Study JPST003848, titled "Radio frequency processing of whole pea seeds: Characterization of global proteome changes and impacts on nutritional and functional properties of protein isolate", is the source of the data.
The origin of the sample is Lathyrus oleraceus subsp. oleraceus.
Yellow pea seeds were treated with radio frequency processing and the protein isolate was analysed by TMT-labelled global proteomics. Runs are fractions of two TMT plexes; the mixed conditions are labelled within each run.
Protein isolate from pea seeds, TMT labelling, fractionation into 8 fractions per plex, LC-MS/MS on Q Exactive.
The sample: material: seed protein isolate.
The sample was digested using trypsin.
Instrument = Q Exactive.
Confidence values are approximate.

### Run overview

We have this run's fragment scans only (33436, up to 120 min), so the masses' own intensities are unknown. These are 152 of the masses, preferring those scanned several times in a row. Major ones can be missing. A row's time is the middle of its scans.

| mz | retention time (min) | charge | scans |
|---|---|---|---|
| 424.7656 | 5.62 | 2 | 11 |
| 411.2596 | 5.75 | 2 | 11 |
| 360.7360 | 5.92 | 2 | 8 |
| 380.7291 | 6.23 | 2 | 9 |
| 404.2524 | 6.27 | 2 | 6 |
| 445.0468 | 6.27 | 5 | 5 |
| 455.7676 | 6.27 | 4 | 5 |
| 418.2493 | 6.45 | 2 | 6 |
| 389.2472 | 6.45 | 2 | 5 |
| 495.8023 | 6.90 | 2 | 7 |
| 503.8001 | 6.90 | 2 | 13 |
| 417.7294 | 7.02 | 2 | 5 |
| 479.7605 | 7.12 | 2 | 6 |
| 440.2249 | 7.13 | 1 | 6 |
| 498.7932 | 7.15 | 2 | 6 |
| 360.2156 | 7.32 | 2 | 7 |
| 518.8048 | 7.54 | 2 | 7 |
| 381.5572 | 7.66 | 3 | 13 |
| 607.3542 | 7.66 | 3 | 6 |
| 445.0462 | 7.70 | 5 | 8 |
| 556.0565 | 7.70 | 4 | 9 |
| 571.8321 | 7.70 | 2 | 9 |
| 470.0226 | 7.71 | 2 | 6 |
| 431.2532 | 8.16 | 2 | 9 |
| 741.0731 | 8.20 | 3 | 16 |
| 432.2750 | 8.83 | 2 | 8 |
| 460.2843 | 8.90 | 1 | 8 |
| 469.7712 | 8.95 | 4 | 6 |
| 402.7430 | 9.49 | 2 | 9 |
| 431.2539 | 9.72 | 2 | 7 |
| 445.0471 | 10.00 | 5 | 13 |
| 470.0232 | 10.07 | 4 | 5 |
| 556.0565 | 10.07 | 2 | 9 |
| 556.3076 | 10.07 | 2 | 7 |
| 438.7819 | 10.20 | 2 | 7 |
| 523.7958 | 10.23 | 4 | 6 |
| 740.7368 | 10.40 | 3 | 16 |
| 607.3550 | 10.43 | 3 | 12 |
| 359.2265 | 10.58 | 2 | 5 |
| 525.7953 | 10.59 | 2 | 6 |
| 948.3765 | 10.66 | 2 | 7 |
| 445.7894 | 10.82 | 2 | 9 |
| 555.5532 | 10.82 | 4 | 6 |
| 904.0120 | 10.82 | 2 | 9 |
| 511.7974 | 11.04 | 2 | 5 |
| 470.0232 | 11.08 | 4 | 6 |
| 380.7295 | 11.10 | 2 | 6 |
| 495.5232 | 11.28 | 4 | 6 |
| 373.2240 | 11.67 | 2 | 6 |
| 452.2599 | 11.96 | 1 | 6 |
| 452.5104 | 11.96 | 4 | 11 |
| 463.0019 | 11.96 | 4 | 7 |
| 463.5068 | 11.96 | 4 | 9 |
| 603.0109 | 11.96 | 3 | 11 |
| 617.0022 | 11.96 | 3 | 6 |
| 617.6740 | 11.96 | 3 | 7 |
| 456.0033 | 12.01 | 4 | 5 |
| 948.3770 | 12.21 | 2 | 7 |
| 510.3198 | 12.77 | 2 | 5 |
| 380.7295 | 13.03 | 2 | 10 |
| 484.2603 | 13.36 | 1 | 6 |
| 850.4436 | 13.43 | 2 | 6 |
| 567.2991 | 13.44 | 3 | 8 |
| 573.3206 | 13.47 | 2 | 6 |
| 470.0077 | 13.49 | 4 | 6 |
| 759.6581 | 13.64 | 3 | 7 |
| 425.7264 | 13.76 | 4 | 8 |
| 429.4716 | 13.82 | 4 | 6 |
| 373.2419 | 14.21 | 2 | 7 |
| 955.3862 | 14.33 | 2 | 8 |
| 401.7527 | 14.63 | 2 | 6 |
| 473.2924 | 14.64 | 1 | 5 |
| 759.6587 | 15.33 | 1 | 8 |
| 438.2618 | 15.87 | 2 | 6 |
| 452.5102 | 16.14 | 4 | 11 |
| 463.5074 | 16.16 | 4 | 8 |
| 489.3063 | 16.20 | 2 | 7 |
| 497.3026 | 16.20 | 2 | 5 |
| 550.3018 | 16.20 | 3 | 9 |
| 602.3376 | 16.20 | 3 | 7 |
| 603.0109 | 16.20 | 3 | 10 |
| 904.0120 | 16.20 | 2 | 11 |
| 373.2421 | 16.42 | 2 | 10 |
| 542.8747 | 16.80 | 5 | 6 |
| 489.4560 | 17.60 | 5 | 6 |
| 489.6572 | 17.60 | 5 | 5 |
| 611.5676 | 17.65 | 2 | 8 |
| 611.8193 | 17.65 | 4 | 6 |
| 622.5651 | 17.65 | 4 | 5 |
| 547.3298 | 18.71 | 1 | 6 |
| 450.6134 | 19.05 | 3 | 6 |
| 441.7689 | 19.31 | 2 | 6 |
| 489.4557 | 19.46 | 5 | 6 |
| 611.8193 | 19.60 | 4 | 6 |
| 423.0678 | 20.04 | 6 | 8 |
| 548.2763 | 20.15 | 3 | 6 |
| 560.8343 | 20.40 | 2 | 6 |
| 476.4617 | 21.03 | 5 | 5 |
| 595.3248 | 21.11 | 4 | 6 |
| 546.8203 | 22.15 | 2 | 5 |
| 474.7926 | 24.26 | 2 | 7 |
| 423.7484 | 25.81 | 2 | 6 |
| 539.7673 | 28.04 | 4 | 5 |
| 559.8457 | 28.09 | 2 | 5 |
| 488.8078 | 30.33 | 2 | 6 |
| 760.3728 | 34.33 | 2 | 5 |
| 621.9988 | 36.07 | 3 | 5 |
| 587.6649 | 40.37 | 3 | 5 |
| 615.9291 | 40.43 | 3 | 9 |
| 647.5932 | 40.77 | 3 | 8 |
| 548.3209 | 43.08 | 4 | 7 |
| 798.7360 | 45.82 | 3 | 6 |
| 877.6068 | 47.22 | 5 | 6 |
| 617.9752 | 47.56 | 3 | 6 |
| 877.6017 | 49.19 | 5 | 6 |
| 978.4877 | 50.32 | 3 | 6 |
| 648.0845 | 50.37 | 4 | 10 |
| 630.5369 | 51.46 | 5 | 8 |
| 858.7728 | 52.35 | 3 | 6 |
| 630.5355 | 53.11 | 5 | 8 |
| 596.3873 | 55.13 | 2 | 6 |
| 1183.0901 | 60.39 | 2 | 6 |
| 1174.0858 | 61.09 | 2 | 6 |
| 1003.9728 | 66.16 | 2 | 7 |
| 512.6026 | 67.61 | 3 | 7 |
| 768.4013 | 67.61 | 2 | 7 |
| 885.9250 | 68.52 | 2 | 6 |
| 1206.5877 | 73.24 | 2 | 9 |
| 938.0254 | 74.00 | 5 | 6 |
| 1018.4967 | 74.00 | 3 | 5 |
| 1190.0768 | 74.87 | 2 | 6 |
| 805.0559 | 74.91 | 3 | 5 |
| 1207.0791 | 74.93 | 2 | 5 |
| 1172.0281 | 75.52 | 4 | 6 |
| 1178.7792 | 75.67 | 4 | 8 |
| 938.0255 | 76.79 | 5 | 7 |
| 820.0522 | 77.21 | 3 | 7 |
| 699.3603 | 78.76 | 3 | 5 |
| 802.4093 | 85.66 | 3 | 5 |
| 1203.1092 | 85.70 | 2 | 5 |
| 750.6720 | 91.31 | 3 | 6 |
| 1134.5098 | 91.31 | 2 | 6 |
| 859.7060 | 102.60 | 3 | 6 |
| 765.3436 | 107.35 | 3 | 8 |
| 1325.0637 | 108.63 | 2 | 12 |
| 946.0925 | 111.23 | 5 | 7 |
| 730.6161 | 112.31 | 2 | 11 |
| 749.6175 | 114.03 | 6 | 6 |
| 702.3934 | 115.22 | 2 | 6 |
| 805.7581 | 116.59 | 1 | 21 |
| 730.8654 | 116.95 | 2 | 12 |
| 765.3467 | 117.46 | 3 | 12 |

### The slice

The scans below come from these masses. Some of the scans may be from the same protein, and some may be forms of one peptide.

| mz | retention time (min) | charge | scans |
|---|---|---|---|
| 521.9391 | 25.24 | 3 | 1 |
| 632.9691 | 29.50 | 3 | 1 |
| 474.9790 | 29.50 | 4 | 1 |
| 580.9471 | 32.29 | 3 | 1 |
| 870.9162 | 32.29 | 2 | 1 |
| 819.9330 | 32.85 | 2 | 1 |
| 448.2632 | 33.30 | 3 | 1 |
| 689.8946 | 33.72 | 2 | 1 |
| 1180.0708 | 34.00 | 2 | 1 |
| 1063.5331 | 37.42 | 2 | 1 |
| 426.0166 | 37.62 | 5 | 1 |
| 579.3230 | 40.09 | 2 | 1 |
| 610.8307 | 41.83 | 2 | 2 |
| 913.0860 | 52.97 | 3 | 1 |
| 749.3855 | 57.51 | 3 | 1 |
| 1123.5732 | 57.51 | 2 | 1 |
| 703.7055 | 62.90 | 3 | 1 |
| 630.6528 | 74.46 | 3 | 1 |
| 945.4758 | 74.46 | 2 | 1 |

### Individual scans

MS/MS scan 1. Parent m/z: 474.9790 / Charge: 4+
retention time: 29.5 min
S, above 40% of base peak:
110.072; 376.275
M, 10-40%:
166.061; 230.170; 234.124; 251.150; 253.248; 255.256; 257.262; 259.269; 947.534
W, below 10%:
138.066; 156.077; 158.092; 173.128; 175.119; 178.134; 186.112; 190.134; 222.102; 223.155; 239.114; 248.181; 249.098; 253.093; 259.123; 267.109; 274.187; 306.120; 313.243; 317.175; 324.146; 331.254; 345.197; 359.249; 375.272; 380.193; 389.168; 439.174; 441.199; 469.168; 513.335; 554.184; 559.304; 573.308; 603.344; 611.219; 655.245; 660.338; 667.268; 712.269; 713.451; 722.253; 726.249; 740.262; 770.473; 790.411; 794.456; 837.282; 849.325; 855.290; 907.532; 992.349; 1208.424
Explained peaks:
y1 +K[TMT6plex]: 376.28
b2 +LH: 251.15
b3 +E: 380.19
b6 +GDD: 667.27
y1-NH3: 359.25
a2: 223.16
internal DWH: 439.17
internal HDTD: 469.17
immonium H: 110.07
whole tag: 230.17
Putative IDs: {"LHEGDDWHDTDTVK[TMT6plex]": 0.65}

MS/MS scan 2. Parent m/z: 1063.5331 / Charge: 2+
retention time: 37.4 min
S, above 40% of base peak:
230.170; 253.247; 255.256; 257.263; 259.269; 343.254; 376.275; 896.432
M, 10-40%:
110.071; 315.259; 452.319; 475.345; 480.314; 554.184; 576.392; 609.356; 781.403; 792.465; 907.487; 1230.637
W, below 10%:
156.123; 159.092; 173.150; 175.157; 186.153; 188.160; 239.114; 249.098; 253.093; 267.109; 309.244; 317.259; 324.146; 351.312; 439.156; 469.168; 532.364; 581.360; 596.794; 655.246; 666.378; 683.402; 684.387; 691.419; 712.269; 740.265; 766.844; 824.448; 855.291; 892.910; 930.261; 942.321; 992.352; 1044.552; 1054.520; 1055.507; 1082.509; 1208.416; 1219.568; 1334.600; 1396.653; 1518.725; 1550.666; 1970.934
Explained peaks:
y1 +K[TMT6plex]: 376.28
y2 +V: 475.35
y3 +T: 576.39
y4 +D: 691.42
y5 +T: 792.47
y6 +D: 907.49
y7 +H: 1044.55
y8 +W: 1230.64
b1 +[TMT6plex]-L: 343.25
b2 +H: 480.31
b3 +E: 609.36
b4 +G: 666.38
b5 +D: 781.40
b6 +D: 896.43
b7 +W: 1082.51
b8 +H: 1219.57
b9 +D: 1334.60
b11 +TD: 1550.67
a1: 315.26
a2: 452.32
a3: 581.36
p-H2O++: 1054.52
internal HE-CO: 239.11
internal HE-H2O: 249.10
internal HD: 253.09
internal HE: 267.11
internal WH: 324.15
internal HEGD: 439.16
internal HDTD: 469.17
immonium H: 110.07
immonium W: 159.09
whole tag: 230.17
Putative IDs: {"[TMT6plex]-LHEGDDWHDTDTVK[TMT6plex]": 0.99}

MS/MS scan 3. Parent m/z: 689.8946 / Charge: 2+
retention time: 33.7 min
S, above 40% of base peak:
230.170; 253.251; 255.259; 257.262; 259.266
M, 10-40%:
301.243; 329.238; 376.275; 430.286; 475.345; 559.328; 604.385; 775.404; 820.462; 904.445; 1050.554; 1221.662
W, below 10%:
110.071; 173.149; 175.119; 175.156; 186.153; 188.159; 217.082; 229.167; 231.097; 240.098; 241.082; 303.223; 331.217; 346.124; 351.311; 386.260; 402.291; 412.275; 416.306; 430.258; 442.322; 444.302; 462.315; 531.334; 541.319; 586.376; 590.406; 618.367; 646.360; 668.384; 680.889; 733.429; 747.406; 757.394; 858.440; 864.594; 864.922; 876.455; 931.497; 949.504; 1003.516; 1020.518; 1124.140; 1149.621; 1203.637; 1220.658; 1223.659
Explained peaks:
y1 +K[TMT6plex]: 376.28
y2 +V: 475.35
y3 +E: 604.39
y4 +E: 733.43
y5 +S: 820.46
y6 +E: 949.50
y7 +T: 1050.55
b1 +[TMT6plex]-V: 329.24
b2 +T: 430.29
b3 +E: 559.33
b4 +S: 646.36
b5 +E: 775.40
b6 +E: 904.45
b7 +V: 1003.52
y3-H2O: 586.38
y6-H2O: 931.50
b2-H2O: 412.28
b3-H2O: 541.32
b5-H2O: 757.39
a1: 301.24
a2: 402.29
a3: 531.33
a4: 618.37
a5: 747.41
a6: 876.46
p-H2O++: 680.89
internal ESE: 346.12
whole tag: 230.17
Putative IDs: {"[TMT6plex]-VTESEEVK[TMT6plex]": 0.99}

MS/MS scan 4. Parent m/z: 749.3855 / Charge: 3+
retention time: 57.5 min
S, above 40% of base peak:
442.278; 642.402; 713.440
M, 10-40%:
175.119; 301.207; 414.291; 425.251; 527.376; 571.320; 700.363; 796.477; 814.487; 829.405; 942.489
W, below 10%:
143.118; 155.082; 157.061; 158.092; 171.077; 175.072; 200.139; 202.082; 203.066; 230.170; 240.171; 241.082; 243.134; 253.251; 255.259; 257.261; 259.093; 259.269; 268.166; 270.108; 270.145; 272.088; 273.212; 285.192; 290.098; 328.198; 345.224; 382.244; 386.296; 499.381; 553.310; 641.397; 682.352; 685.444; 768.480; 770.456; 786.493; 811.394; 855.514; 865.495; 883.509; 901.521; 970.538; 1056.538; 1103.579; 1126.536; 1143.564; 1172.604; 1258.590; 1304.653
Explained peaks:
y1 +R: 175.12
y3 +GI: 345.22
y4 +P: 442.28
y5 +E: 571.32
y6 +E: 700.36
y7 +E: 829.41
y8 +L: 942.49
y9 +N: 1056.54
y10 +S: 1143.56
y11 +D: 1258.59
b1 +[TMT6plex]-A: 301.21
b2 +L: 414.29
b3 +I: 527.38
b4 +D: 642.40
b5 +A: 713.44
b6 +T: 814.49
b7 +S: 901.52
b9 +SD: 1103.58
b11 +SN: 1304.65
y1-NH3: 158.09
y3-NH3: 328.20
y4-NH3: 425.25
y5-H2O: 553.31
y6-H2O: 682.35
y7-H2O: 811.39
y10-NH3: 1126.54
b6-H2O: 796.48
b7-H2O: 883.51
b8-H2O: 970.54
b10-H2O: 1172.60
a1: 273.21
a2: 386.30
a3: 499.38
a5: 685.44
a6: 786.49
internal PG: 155.08
internal SS-H2O: 157.06
internal SS: 175.07
internal SN: 202.08
internal SD: 203.07
internal EE-H2O: 241.08
internal LE: 243.13
internal EE: 259.09
internal PGI: 268.17
internal SSD-H2O: 272.09
internal SSD: 290.10
whole tag: 230.17
Putative IDs: {"[TMT6plex]-ALIDATSSDSNLEEEPGIR": 0.99}

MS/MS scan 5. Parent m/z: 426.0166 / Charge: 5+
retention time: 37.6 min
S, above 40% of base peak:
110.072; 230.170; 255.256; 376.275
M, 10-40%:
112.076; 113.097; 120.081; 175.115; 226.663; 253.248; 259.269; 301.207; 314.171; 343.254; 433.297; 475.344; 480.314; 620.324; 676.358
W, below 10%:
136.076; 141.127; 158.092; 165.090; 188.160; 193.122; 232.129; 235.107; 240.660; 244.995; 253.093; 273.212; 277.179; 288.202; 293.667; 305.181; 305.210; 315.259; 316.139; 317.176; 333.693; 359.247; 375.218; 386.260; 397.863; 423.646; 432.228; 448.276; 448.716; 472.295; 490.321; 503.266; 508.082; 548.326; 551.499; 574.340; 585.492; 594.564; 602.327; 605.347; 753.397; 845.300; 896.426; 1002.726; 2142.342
The same neutral mass as scan 2, at another charge and at about the same time. Shared peaks include scan 2's b1, b2, b6, y1 and y2.
Explained peaks:
y1 +K[TMT6plex]: 376.28
y2 +V: 475.34
b1 +[TMT6plex]-L: 343.25
b2 +H: 480.31
b2++: 240.66
b3++ +E: 305.18
b4++ +G: 333.69
b6 +DD: 896.43
b6++: 448.72
y1-NH3: 359.25
a1: 315.26
immonium H: 110.07
whole tag: 230.17
Putative IDs: {"[TMT6plex]-LHEGDDWHDTDTVK[TMT6plex]": 0.99}

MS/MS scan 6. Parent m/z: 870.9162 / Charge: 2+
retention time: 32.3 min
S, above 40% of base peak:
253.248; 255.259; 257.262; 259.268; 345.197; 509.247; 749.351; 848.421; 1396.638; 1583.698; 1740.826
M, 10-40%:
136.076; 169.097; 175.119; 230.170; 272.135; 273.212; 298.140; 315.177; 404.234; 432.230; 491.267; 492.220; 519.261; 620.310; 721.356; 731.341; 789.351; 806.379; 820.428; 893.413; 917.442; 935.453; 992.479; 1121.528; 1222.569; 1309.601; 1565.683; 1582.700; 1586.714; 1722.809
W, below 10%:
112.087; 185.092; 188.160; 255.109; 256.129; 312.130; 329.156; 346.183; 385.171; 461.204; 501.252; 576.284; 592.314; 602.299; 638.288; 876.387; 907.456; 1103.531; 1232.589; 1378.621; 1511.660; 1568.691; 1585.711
Explained peaks:
y1 +R: 175.12
y3 +GN: 346.18
y4 +Y: 509.25
y5 +E: 638.29
y7 +PA: 806.38
y8 +S: 893.41
y9 +V: 992.48
y10 +E: 1121.53
y11 +T: 1222.57
y12 +S: 1309.60
y13 +S: 1396.64
b1 +[TMT6plex]-D: 345.20
b2 +S: 432.23
b3 +S: 519.26
b4 +T: 620.31
b5 +E: 749.35
b6 +V: 848.42
b7 +S: 935.45
b10 +PAE: 1232.59
y2-NH3: 272.14
y3-NH3: 329.16
y4-NH3: 492.22
y7-NH3: 789.35
y8-NH3: 876.39
y13-H2O: 1378.62
b3-H2O: 501.25
b4-H2O: 602.30
b5-H2O: 731.34
b7-H2O: 917.44
a2: 404.23
a3: 491.27
a4: 592.31
a5: 721.36
a6: 820.43
a7: 907.46
p: 1740.83
internal PA: 169.10
internal SP: 185.09
internal SPA: 256.13
internal PAE: 298.14
internal SPAE: 385.17
internal PAEY: 461.20
immonium R-NH3: 112.09
immonium Y: 136.08
whole tag: 230.17
Putative IDs: {"[TMT6plex]-DSSTEVSPAEYGNR": 0.99}

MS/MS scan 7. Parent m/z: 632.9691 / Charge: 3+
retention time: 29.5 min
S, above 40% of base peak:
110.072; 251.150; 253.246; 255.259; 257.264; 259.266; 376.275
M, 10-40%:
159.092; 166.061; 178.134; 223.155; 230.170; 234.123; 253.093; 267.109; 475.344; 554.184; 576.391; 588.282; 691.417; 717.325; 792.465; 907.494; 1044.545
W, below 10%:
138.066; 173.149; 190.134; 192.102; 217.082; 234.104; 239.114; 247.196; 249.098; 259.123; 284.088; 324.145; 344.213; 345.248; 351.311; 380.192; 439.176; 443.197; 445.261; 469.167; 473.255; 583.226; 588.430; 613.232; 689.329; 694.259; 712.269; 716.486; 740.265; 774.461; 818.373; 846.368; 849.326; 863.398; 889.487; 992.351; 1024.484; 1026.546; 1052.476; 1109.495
Relative to scan 5, the neutral mass is about 229.16 Da lighter. Shared peaks include that scan's y1 and y2. Shifted by that mass: scan 5's b2 to 251.15.
Explained peaks:
y1 +K[TMT6plex]: 376.28
y2 +V: 475.34
y3 +T: 576.39
y4 +D: 691.42
y5 +T: 792.47
y6 +D: 907.49
y7 +H: 1044.55
b2 +LH: 251.15
b3 +E: 380.19
y5-H2O: 774.46
y6-H2O: 889.49
y7-H2O: 1026.55
a2: 223.16
internal DT: 217.08
internal HE-CO: 239.11
internal HE-H2O: 249.10
internal HD: 253.09
internal HE: 267.11
internal WH: 324.15
internal HDTD: 469.17
immonium H: 110.07
immonium W: 159.09
whole tag: 230.17
Putative IDs: {"LHEGDDWHDTDTVK[TMT6plex]": 0.99}

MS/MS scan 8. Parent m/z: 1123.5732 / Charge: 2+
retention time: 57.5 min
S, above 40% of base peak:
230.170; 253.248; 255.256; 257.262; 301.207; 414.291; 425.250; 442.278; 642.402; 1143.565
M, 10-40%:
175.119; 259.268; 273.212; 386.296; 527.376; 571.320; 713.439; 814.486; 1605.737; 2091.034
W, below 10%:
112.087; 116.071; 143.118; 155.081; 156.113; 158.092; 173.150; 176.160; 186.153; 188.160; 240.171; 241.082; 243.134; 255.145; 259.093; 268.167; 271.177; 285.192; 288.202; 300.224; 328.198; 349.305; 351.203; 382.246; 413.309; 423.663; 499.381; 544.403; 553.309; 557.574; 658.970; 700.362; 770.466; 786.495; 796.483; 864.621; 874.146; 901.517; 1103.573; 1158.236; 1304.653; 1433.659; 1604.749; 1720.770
Same neutral mass as scan 4, in a different charge state and at about the same time. Shared peaks include scan 4's b7, b9, b11, y1, y4, y5, y6 and y10.
Explained peaks:
y1 +R: 175.12
y2 +I: 288.20
y4 +PG: 442.28
y5 +E: 571.32
y6 +E: 700.36
y10: 1143.57
y15: 1604.75
b1 +[TMT6plex]-A: 301.21
b2 +L: 414.29
b3 +I: 527.38
b4 +D: 642.40
b5 +A: 713.44
b6 +T: 814.49
b7 +S: 901.52
b9 +SD: 1103.57
b11 +SN: 1304.65
y1-NH3: 158.09
y2-NH3: 271.18
y3-NH3: 328.20
y4-NH3: 425.25
y5-H2O: 553.31
b6-H2O: 796.48
a1: 273.21
a2: 386.30
a3: 499.38
a6: 786.50
internal PG: 155.08
internal EE-H2O: 241.08
internal LE: 243.13
internal EE: 259.09
internal PGI: 268.17
immonium R-NH3: 112.09
whole tag: 230.17
Putative IDs: {"[TMT6plex]-ALIDATSSDSNLEEEPGIR": 0.99}

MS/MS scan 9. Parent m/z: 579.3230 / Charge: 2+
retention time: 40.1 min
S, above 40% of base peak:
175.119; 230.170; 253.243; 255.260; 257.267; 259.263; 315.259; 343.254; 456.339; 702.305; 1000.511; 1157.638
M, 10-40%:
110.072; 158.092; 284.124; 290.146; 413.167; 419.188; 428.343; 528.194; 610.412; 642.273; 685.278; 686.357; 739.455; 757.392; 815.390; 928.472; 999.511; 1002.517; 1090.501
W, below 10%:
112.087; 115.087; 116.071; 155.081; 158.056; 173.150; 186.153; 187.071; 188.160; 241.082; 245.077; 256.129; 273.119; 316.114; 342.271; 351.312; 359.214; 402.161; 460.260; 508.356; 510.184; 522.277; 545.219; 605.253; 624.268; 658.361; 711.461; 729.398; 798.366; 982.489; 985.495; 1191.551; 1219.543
Explained peaks:
y1 +R: 175.12
y2 +D: 290.15
y3 +E: 419.19
y5 +GE: 605.25
y6 +P: 702.31
y7 +I: 815.39
b1 +[TMT6plex]-L: 343.25
b2 +I: 456.34
b4 +PG: 610.41
b5 +E: 739.46
y1-NH3: 158.09
y2-NH3: 273.12
y3-NH3: 402.16
y6-NH3: 685.28
y7-NH3: 798.37
a1: 315.26
a2: 428.34
a5: 711.46
p: 1157.64
internal PGE: 284.12
internal GEE: 316.11
internal PGEE: 413.17
internal PGEED: 528.19
immonium R-NH3: 112.09
whole tag: 230.17
Putative IDs: {"[TMT6plex]-LIPGEEDR": 0.99}

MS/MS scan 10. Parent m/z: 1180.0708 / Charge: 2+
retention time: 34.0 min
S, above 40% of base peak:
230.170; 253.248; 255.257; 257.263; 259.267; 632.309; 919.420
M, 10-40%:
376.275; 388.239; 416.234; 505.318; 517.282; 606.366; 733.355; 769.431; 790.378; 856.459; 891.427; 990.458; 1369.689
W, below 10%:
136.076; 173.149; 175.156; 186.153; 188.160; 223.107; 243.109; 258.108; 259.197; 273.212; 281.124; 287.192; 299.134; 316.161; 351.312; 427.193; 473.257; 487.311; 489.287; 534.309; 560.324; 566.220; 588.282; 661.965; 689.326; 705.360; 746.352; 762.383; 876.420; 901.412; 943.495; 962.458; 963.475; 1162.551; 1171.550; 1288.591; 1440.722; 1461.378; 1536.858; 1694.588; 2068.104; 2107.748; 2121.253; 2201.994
Explained peaks:
y1 +K[TMT6plex]: 376.28
y2 +E: 505.32
y3 +T: 606.37
y4 +Y: 769.43
y5 +S: 856.46
y6 +S: 943.50
y10: 1369.69
y11 +A: 1440.72
b1 +[TMT6plex]-G: 287.19
b2 +E: 416.23
b3 +T: 517.28
b4 +D: 632.31
b5 +T: 733.36
b6 +G: 790.38
b7 +E: 919.42
b8 +A: 990.46
b11 +PSN: 1288.59
y2-H2O: 487.31
b7-H2O: 901.41
a1: 259.20
a2: 388.24
a3: 489.29
a5: 705.36
a6: 762.38
a7: 891.43
a8: 962.46
p-NH3++: 1171.55
internal NQ: 243.11
internal GEA: 258.11
internal PSN-H2O: 281.12
internal PSN: 299.13
internal PSNQ: 427.19
immonium Y: 136.08
whole tag: 230.17
Putative IDs: {"[TMT6plex]-GETDTGEAPSNQSSYTEK[TMT6plex]": 0.99}

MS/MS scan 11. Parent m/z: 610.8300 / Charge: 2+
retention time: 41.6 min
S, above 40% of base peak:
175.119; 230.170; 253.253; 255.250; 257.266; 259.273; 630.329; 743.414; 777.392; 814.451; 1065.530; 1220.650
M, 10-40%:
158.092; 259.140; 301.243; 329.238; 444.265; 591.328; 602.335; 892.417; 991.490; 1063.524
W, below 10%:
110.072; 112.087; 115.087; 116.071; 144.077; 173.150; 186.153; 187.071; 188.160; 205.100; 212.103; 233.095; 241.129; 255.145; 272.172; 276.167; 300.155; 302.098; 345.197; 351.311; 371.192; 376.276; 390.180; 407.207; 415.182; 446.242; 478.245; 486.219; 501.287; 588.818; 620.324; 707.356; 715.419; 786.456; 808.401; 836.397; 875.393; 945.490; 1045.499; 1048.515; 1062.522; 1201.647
Explained peaks:
y1 +R: 175.12
y2 +T: 276.17
y3 +M: 407.21
y4 +A: 478.25
y5 +L: 591.33
y7 +GE: 777.39
y8 +D: 892.42
b1 +[TMT6plex]-V: 329.24
b2 +D: 444.27
b3 +G: 501.29
b4 +E: 630.33
b5 +L: 743.41
b6 +A: 814.45
b7 +M: 945.49
y1-NH3: 158.09
y2-NH3: 259.14
y3-NH3: 390.18
y8-NH3: 875.39
a1: 301.24
a4: 602.34
a5: 715.42
a6: 786.46
p: 1220.65
internal GEL: 300.16
internal DGE: 302.10
internal GELA: 371.19
internal DGEL: 415.18
immonium R-NH3: 112.09
whole tag: 230.17
Putative IDs: {"[TMT6plex]-VDGELAMTR": 0.99}

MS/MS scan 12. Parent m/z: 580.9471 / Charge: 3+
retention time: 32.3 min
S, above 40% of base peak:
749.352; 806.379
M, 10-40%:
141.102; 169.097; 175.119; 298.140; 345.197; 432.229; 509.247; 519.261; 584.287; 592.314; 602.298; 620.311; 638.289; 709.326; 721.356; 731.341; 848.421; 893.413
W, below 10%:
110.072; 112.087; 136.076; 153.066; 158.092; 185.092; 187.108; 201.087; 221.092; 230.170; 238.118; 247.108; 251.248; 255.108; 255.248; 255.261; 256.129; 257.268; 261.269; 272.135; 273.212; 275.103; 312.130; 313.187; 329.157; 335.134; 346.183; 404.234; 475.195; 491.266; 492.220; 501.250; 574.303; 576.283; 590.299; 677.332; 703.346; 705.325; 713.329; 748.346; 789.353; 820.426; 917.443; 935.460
The same neutral mass as scan 6, at another charge and at about the same time. The peaks in common include that scan's b6, b7, y1, y3, y4, y5, y7 and y8.
Explained peaks:
y1 +R: 175.12
y3 +GN: 346.18
y4 +Y: 509.25
y5 +E: 638.29
y6 +A: 709.33
y7 +P: 806.38
y8 +S: 893.41
b1 +[TMT6plex]-D: 345.20
b2 +S: 432.23
b3 +S: 519.26
b4 +T: 620.31
b5 +E: 749.35
b6 +V: 848.42
b7 +S: 935.46
y1-NH3: 158.09
y2-NH3: 272.14
y3-NH3: 329.16
y4-NH3: 492.22
y7-NH3: 789.35
b3-H2O: 501.25
b4-H2O: 602.30
b5-H2O: 731.34
b7-H2O: 917.44
a2: 404.23
a3: 491.27
a4: 592.31
a5: 721.36
a6: 820.43
internal PA-CO: 141.10
internal PA: 169.10
internal SP: 185.09
internal VS: 187.11
internal AE: 201.09
internal YG: 221.09
internal SPA-H2O: 238.12
internal SPA: 256.13
internal PAE: 298.14
internal YGN: 335.13
immonium R-NH3: 112.09
immonium Y: 136.08
whole tag: 230.17
Putative IDs: {"[TMT6plex]-DSSTEVSPAEYGNR": 0.99}

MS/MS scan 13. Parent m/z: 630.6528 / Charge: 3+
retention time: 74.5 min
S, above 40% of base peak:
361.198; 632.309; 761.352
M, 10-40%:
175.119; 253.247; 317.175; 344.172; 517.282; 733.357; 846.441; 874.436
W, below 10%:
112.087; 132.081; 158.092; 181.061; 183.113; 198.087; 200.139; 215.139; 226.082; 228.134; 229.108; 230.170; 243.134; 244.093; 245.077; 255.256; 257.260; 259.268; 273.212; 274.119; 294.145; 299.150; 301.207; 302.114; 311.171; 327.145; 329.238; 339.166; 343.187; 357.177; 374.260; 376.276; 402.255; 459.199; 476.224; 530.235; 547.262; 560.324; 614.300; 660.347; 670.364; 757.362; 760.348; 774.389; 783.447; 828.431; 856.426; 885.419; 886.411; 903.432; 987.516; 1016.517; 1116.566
Explained peaks:
y1 +R: 175.12
y2 +W: 361.20
y3 +D: 476.22
y4 +A: 547.26
y5 +I: 660.35
y6 +N: 774.39
y7 +E: 903.43
y8 +L: 1016.52
b1 +[TMT6plex]-A: 301.21
b2 +T: 402.26
b3 +D: 517.28
b4 +D: 632.31
b5 +E: 761.35
b6 +I: 874.44
b7 +L: 987.52
b8 +E: 1116.57
y1-NH3: 158.09
y2-H2O: 343.19
y2-NH3: 344.17
y3-NH3: 459.20
y4-NH3: 530.24
y6-NH3: 757.36
y7-H2O: 885.42
y7-NH3: 886.41
b4-H2O: 614.30
b6-H2O: 856.43
a1: 273.21
a2: 374.26
a5: 733.36
a6: 846.44
internal NI-CO: 200.14
internal EI-CO: 215.14
internal EN-H2O: 226.08
internal NI: 228.13
internal EI: 243.13
internal EN: 244.09
internal DE: 245.08
internal DW-CO: 274.12
internal DW: 302.11
internal LEN-H2O: 339.17
internal LEN: 357.18
immonium R-NH3: 112.09
whole tag: 230.17
Putative IDs: {"[TMT6plex]-ATDDEILENIADWR": 0.99}

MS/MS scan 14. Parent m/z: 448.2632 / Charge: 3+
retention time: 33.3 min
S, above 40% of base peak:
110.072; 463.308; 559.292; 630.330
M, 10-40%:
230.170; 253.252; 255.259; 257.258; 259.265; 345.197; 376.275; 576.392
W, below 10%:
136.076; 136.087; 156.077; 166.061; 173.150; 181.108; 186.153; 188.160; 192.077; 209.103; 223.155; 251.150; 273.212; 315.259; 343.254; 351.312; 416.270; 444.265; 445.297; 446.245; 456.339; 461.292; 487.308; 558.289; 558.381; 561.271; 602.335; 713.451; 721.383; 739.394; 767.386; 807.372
Explained peaks:
y1 +K[TMT6plex]: 376.28
y2 +S: 463.31
y3 +L: 576.39
y4 +H: 713.45
b1 +[TMT6plex]-D: 345.20
b2 +V: 444.27
b3 +D: 559.29
b4 +A: 630.33
b5 +H: 767.39
y2-H2O: 445.30
y2-H2O++: 223.16
y3-H2O: 558.38
a2: 416.27
a4: 602.34
a5: 739.39
internal AH-CO: 181.11
internal AH: 209.10
internal HL: 251.15
immonium H: 110.07
whole tag: 230.17
Putative IDs: {"[TMT6plex]-DVDAHLSK[TMT6plex]": 0.99}

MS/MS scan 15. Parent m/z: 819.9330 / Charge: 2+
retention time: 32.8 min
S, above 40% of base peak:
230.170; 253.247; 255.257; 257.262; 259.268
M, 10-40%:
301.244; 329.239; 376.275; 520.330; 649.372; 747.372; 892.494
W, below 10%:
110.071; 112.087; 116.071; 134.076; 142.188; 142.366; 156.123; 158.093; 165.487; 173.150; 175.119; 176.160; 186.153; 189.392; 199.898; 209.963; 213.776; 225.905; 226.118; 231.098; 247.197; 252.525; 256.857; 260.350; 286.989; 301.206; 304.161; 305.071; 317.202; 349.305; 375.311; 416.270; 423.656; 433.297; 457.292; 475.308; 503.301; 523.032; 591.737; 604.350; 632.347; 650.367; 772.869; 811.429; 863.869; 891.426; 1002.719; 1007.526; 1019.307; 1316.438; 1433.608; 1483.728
Explained peaks:
y1 +K[TMT6plex]: 376.28
y2 +G: 433.30
y3 +S: 520.33
y4 +E: 649.37
y7 +GSV: 892.49
y8 +N[Deamidated]: 1007.53
b1 +[TMT6plex]-V: 329.24
b2 +S: 416.27
b3 +S: 503.30
b4 +E: 632.35
b5 +N[Deamidated]: 747.37
b7 +GS: 891.43
a1: 301.24
a3: 475.31
a4: 604.35
whole tag: 230.17
Putative IDs: {"[TMT6plex]-VSSEN[Deamidated]GSVESGK[TMT6plex]": 0.99}

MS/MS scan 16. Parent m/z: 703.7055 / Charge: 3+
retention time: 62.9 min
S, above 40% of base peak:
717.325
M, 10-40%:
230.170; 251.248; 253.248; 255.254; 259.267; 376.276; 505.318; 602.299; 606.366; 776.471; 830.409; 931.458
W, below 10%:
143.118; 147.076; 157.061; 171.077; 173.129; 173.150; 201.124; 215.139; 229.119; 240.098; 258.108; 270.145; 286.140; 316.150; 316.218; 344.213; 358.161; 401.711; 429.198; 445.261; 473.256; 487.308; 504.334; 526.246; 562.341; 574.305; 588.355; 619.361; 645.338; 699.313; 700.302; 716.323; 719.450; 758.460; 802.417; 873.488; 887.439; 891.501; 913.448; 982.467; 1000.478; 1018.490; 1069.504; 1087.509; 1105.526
Explained peaks:
y1 +K[TMT6plex]: 376.28
y2 +E: 505.32
y3 +T: 606.37
y4 +L: 719.45
y5 +G: 776.47
y6 +D: 891.50
b1 +[TMT6plex]-N: 344.21
b2 +E: 473.26
b3 +E: 602.30
b4 +D: 717.33
b5 +I: 830.41
b6 +T: 931.46
b7 +S: 1018.49
b8 +S: 1105.53
y2-H2O: 487.31
y3-H2O: 588.36
y5-H2O: 758.46
y6-H2O: 873.49
b4-H2O: 699.31
b4-NH3: 700.30
b6-H2O: 913.45
b7-H2O: 1000.48
b8-H2O: 1087.51
a1: 316.22
a2: 445.26
a3: 574.31
a5: 802.42
internal SL-CO: 173.13
internal SL: 201.12
internal IT: 215.14
internal DI: 229.12
internal LDG: 286.14
internal SLD: 316.15
internal EDI: 358.16
whole tag: 230.17
Putative IDs: {"[TMT6plex]-NEEDITSSLDGLTEK[TMT6plex]": 0.99}

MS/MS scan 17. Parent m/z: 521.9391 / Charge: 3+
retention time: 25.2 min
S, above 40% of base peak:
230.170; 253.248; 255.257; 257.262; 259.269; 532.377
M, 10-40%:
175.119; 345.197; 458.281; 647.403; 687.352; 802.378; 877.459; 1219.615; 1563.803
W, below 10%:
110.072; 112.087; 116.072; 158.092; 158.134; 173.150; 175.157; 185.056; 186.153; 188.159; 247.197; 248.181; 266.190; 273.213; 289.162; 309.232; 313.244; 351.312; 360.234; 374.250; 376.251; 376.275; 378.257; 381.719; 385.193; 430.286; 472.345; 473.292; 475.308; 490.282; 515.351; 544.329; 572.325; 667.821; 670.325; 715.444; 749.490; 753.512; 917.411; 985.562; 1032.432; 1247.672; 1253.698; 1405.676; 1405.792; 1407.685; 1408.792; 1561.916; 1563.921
Explained peaks:
y1 +R: 175.12
y2 +K[TMT6plex]: 532.38
y3 +D: 647.40
y4++ +D: 381.72
y5 +D: 877.46
y8 +LND: 1219.62
b1 +[TMT6plex]-D: 345.20
b2 +L: 458.28
b3 +N: 572.33
b4 +D: 687.35
b5 +D: 802.38
b6 +D: 917.41
b7 +D: 1032.43
y1-NH3: 158.09
y2-NH3: 515.35
b4-NH3: 670.33
a2: 430.29
a3: 544.33
p: 1563.80
immonium R-NH3: 112.09
whole tag: 230.17
Putative IDs: {"[TMT6plex]-DLNDDDDK[TMT6plex]R": 0.99}

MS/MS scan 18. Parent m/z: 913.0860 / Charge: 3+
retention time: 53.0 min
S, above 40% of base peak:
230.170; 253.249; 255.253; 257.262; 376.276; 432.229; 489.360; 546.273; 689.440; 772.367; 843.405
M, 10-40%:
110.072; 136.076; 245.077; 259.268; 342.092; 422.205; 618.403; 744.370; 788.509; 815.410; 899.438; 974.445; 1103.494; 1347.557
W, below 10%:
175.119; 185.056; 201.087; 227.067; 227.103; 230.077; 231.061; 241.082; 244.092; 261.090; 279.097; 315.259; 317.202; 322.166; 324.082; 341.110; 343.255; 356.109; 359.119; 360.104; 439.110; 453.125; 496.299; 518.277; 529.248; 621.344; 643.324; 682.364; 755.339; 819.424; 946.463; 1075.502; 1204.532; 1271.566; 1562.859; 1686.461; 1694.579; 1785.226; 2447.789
Explained peaks:
y1 +K[TMT6plex]: 376.28
y2 +I: 489.36
y3 +E: 618.40
y4 +A: 689.44
y5 +V: 788.51
b1 +[TMT6plex]-S: 317.20
b2 +D: 432.23
b3 +N: 546.27
b4 +P: 643.32
b5 +E: 772.37
b6 +A: 843.41
b7 +M: 974.45
b8 +E: 1103.49
b10 +ED: 1347.56
b3-NH3: 529.25
b5-NH3: 755.34
a3: 518.28
a5: 744.37
a6: 815.41
internal EA: 201.09
internal ED-H2O: 227.07
internal PE: 227.10
internal DN: 230.08
internal DD: 231.06
internal NE: 244.09
internal ED: 245.08
internal ME: 261.09
internal EDN-H2O: 341.11
internal EDD-H2O: 342.09
internal EDN: 359.12
internal EDD: 360.10
whole tag: 230.17
Putative IDs: {"[TMT6plex]-SDNPEAMEEDNEDDEVAEIK[TMT6plex]": 0.99}

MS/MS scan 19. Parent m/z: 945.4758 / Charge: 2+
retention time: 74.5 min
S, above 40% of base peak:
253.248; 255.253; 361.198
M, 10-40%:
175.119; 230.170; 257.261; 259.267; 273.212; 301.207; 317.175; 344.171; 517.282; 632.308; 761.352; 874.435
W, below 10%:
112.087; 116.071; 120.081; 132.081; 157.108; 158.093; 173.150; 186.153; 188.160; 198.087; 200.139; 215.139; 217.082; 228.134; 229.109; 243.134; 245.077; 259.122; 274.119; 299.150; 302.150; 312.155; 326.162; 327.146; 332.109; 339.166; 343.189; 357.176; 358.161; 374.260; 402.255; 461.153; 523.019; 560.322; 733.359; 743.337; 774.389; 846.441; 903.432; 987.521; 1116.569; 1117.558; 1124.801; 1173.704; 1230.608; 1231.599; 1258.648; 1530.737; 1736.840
Same neutral mass as scan 13, at another charge and at about the same time. Shared peaks include scan 13's b5, b6, b7, b8, y1, y2, y6 and y7.
Explained peaks:
y1 +R: 175.12
y2 +W: 361.20
y6: 774.39
y7 +E: 903.43
y10 +EIL: 1258.65
b1 +[TMT6plex]-A: 301.21
b2 +T: 402.26
b3 +D: 517.28
b4 +D: 632.31
b5 +E: 761.35
b6 +I: 874.44
b7 +L: 987.52
b8 +E: 1116.57
b9 +N: 1230.61
y1-H2O: 157.11
y1-NH3: 158.09
y2-H2O: 343.19
y2-NH3: 344.17
b5-H2O: 743.34
a1: 273.21
a2: 374.26
a5: 733.36
a6: 846.44
internal NI-CO: 200.14
internal EI-CO: 215.14
internal TD: 217.08
internal NI: 228.13
internal EI: 243.13
internal DE: 245.08
internal TDD: 332.11
internal LEN-H2O: 339.17
internal LEN: 357.18
internal DEI: 358.16
internal TDDE: 461.15
immonium R-NH3: 112.09
whole tag: 230.17
Putative IDs: {"[TMT6plex]-ATDDEILENIADWR": 0.99}

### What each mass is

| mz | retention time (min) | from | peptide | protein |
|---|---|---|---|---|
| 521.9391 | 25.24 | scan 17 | [TMT6plex]-DLNDDDDK[TMT6plex]R | Low-temperature-induced 65 kDa protein (A0A9D5BIT4) |
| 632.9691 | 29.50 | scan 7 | LHEGDDWHDTDTVK[TMT6plex] | Bet v I/Major latex protein domain-containing protein (A0A9D5AQL9) |
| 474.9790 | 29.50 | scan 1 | LHEGDDWHDTDTVK[TMT6plex] (uncertain) | Bet v I/Major latex protein domain-containing protein (A0A9D5AQL9), if the peptide is right |
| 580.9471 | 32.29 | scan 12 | [TMT6plex]-DSSTEVSPAEYGNR | Low-temperature-induced 65 kDa protein (A0A9D5BIT4) |
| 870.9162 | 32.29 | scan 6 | [TMT6plex]-DSSTEVSPAEYGNR | Low-temperature-induced 65 kDa protein (A0A9D5BIT4) |
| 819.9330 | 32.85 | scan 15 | [TMT6plex]-VSSEN[Deamidated]GSVESGK[TMT6plex] | Aspartyl aminopeptidase (A0A9D4WUR9) |
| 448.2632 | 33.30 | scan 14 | [TMT6plex]-DVDAHLSK[TMT6plex] | Bet v I/Major latex protein domain-containing protein (A0A9D5AQL9) |
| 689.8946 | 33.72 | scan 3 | [TMT6plex]-VTESEEVK[TMT6plex] | Low-temperature-induced 65 kDa protein (A0A9D5BIT4) |
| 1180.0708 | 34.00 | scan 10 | [TMT6plex]-GETDTGEAPSNQSSYTEK[TMT6plex] | Low-temperature-induced 65 kDa protein (A0A9D5BIT4) |
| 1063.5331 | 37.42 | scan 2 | [TMT6plex]-LHEGDDWHDTDTVK[TMT6plex] | Bet v I/Major latex protein domain-containing protein (A0A9D5AQL9) |
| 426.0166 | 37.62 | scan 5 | [TMT6plex]-LHEGDDWHDTDTVK[TMT6plex] | Bet v I/Major latex protein domain-containing protein (A0A9D5AQL9) |
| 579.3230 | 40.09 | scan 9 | [TMT6plex]-LIPGEEDR | Low-temperature-induced 65 kDa protein (A0A9D5BIT4) |
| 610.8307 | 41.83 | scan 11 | [TMT6plex]-VDGELAMTR | protein-serine/threonine phosphatase (A0A9D4ZU94) |
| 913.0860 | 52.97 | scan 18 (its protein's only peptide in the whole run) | [TMT6plex]-SDNPEAMEEDNEDDEVAEIK[TMT6plex] | Cell division control protein 48 E (A0A9D5A326) (rests on one peptide) |
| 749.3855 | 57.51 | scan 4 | [TMT6plex]-ALIDATSSDSNLEEEPGIR | Aspartyl aminopeptidase (A0A9D4WUR9) |
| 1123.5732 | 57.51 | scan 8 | [TMT6plex]-ALIDATSSDSNLEEEPGIR | Aspartyl aminopeptidase (A0A9D4WUR9) |
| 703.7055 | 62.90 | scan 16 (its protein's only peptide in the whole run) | [TMT6plex]-NEEDITSSLDGLTEK[TMT6plex] | Bifunctional protein GlmU (A0A9D4WLX3) (rests on one peptide) |
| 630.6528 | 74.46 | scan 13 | [TMT6plex]-ATDDEILENIADWR | protein-serine/threonine phosphatase (A0A9D4ZU94) |
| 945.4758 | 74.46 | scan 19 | [TMT6plex]-ATDDEILENIADWR | protein-serine/threonine phosphatase (A0A9D4ZU94) |

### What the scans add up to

- Scans 2, 5, 7 and 14: 2 peptides of Bet v I/Major latex protein domain-containing protein (KIW84_044613, A0A9D5AQL9). These scans cover residues 75-88 and 176-183 of its 190 residues. Scan 1 may belong here too.
- Scans 3, 6, 9, 10, 12 and 17: 5 peptides of Low-temperature-induced 65 kDa protein (KIW84_012911, A0A9D5BIT4). These scans cover residues 762-779, 856-869, 908-915, 936-944 and 977-984 of its 1036 residues.
- Scans 4, 8 and 15: 2 peptides of Aspartyl aminopeptidase (KIW84_054054, A0A9D4WUR9). These scans cover residues 197-208 and 285-303 of its 487 residues.
- Scans 11, 13 and 19: 2 peptides of protein-serine/threonine phosphatase (KIW84_072364, A0A9D4ZU94). These scans cover residues 150-163 and 230-238 of its 320 residues.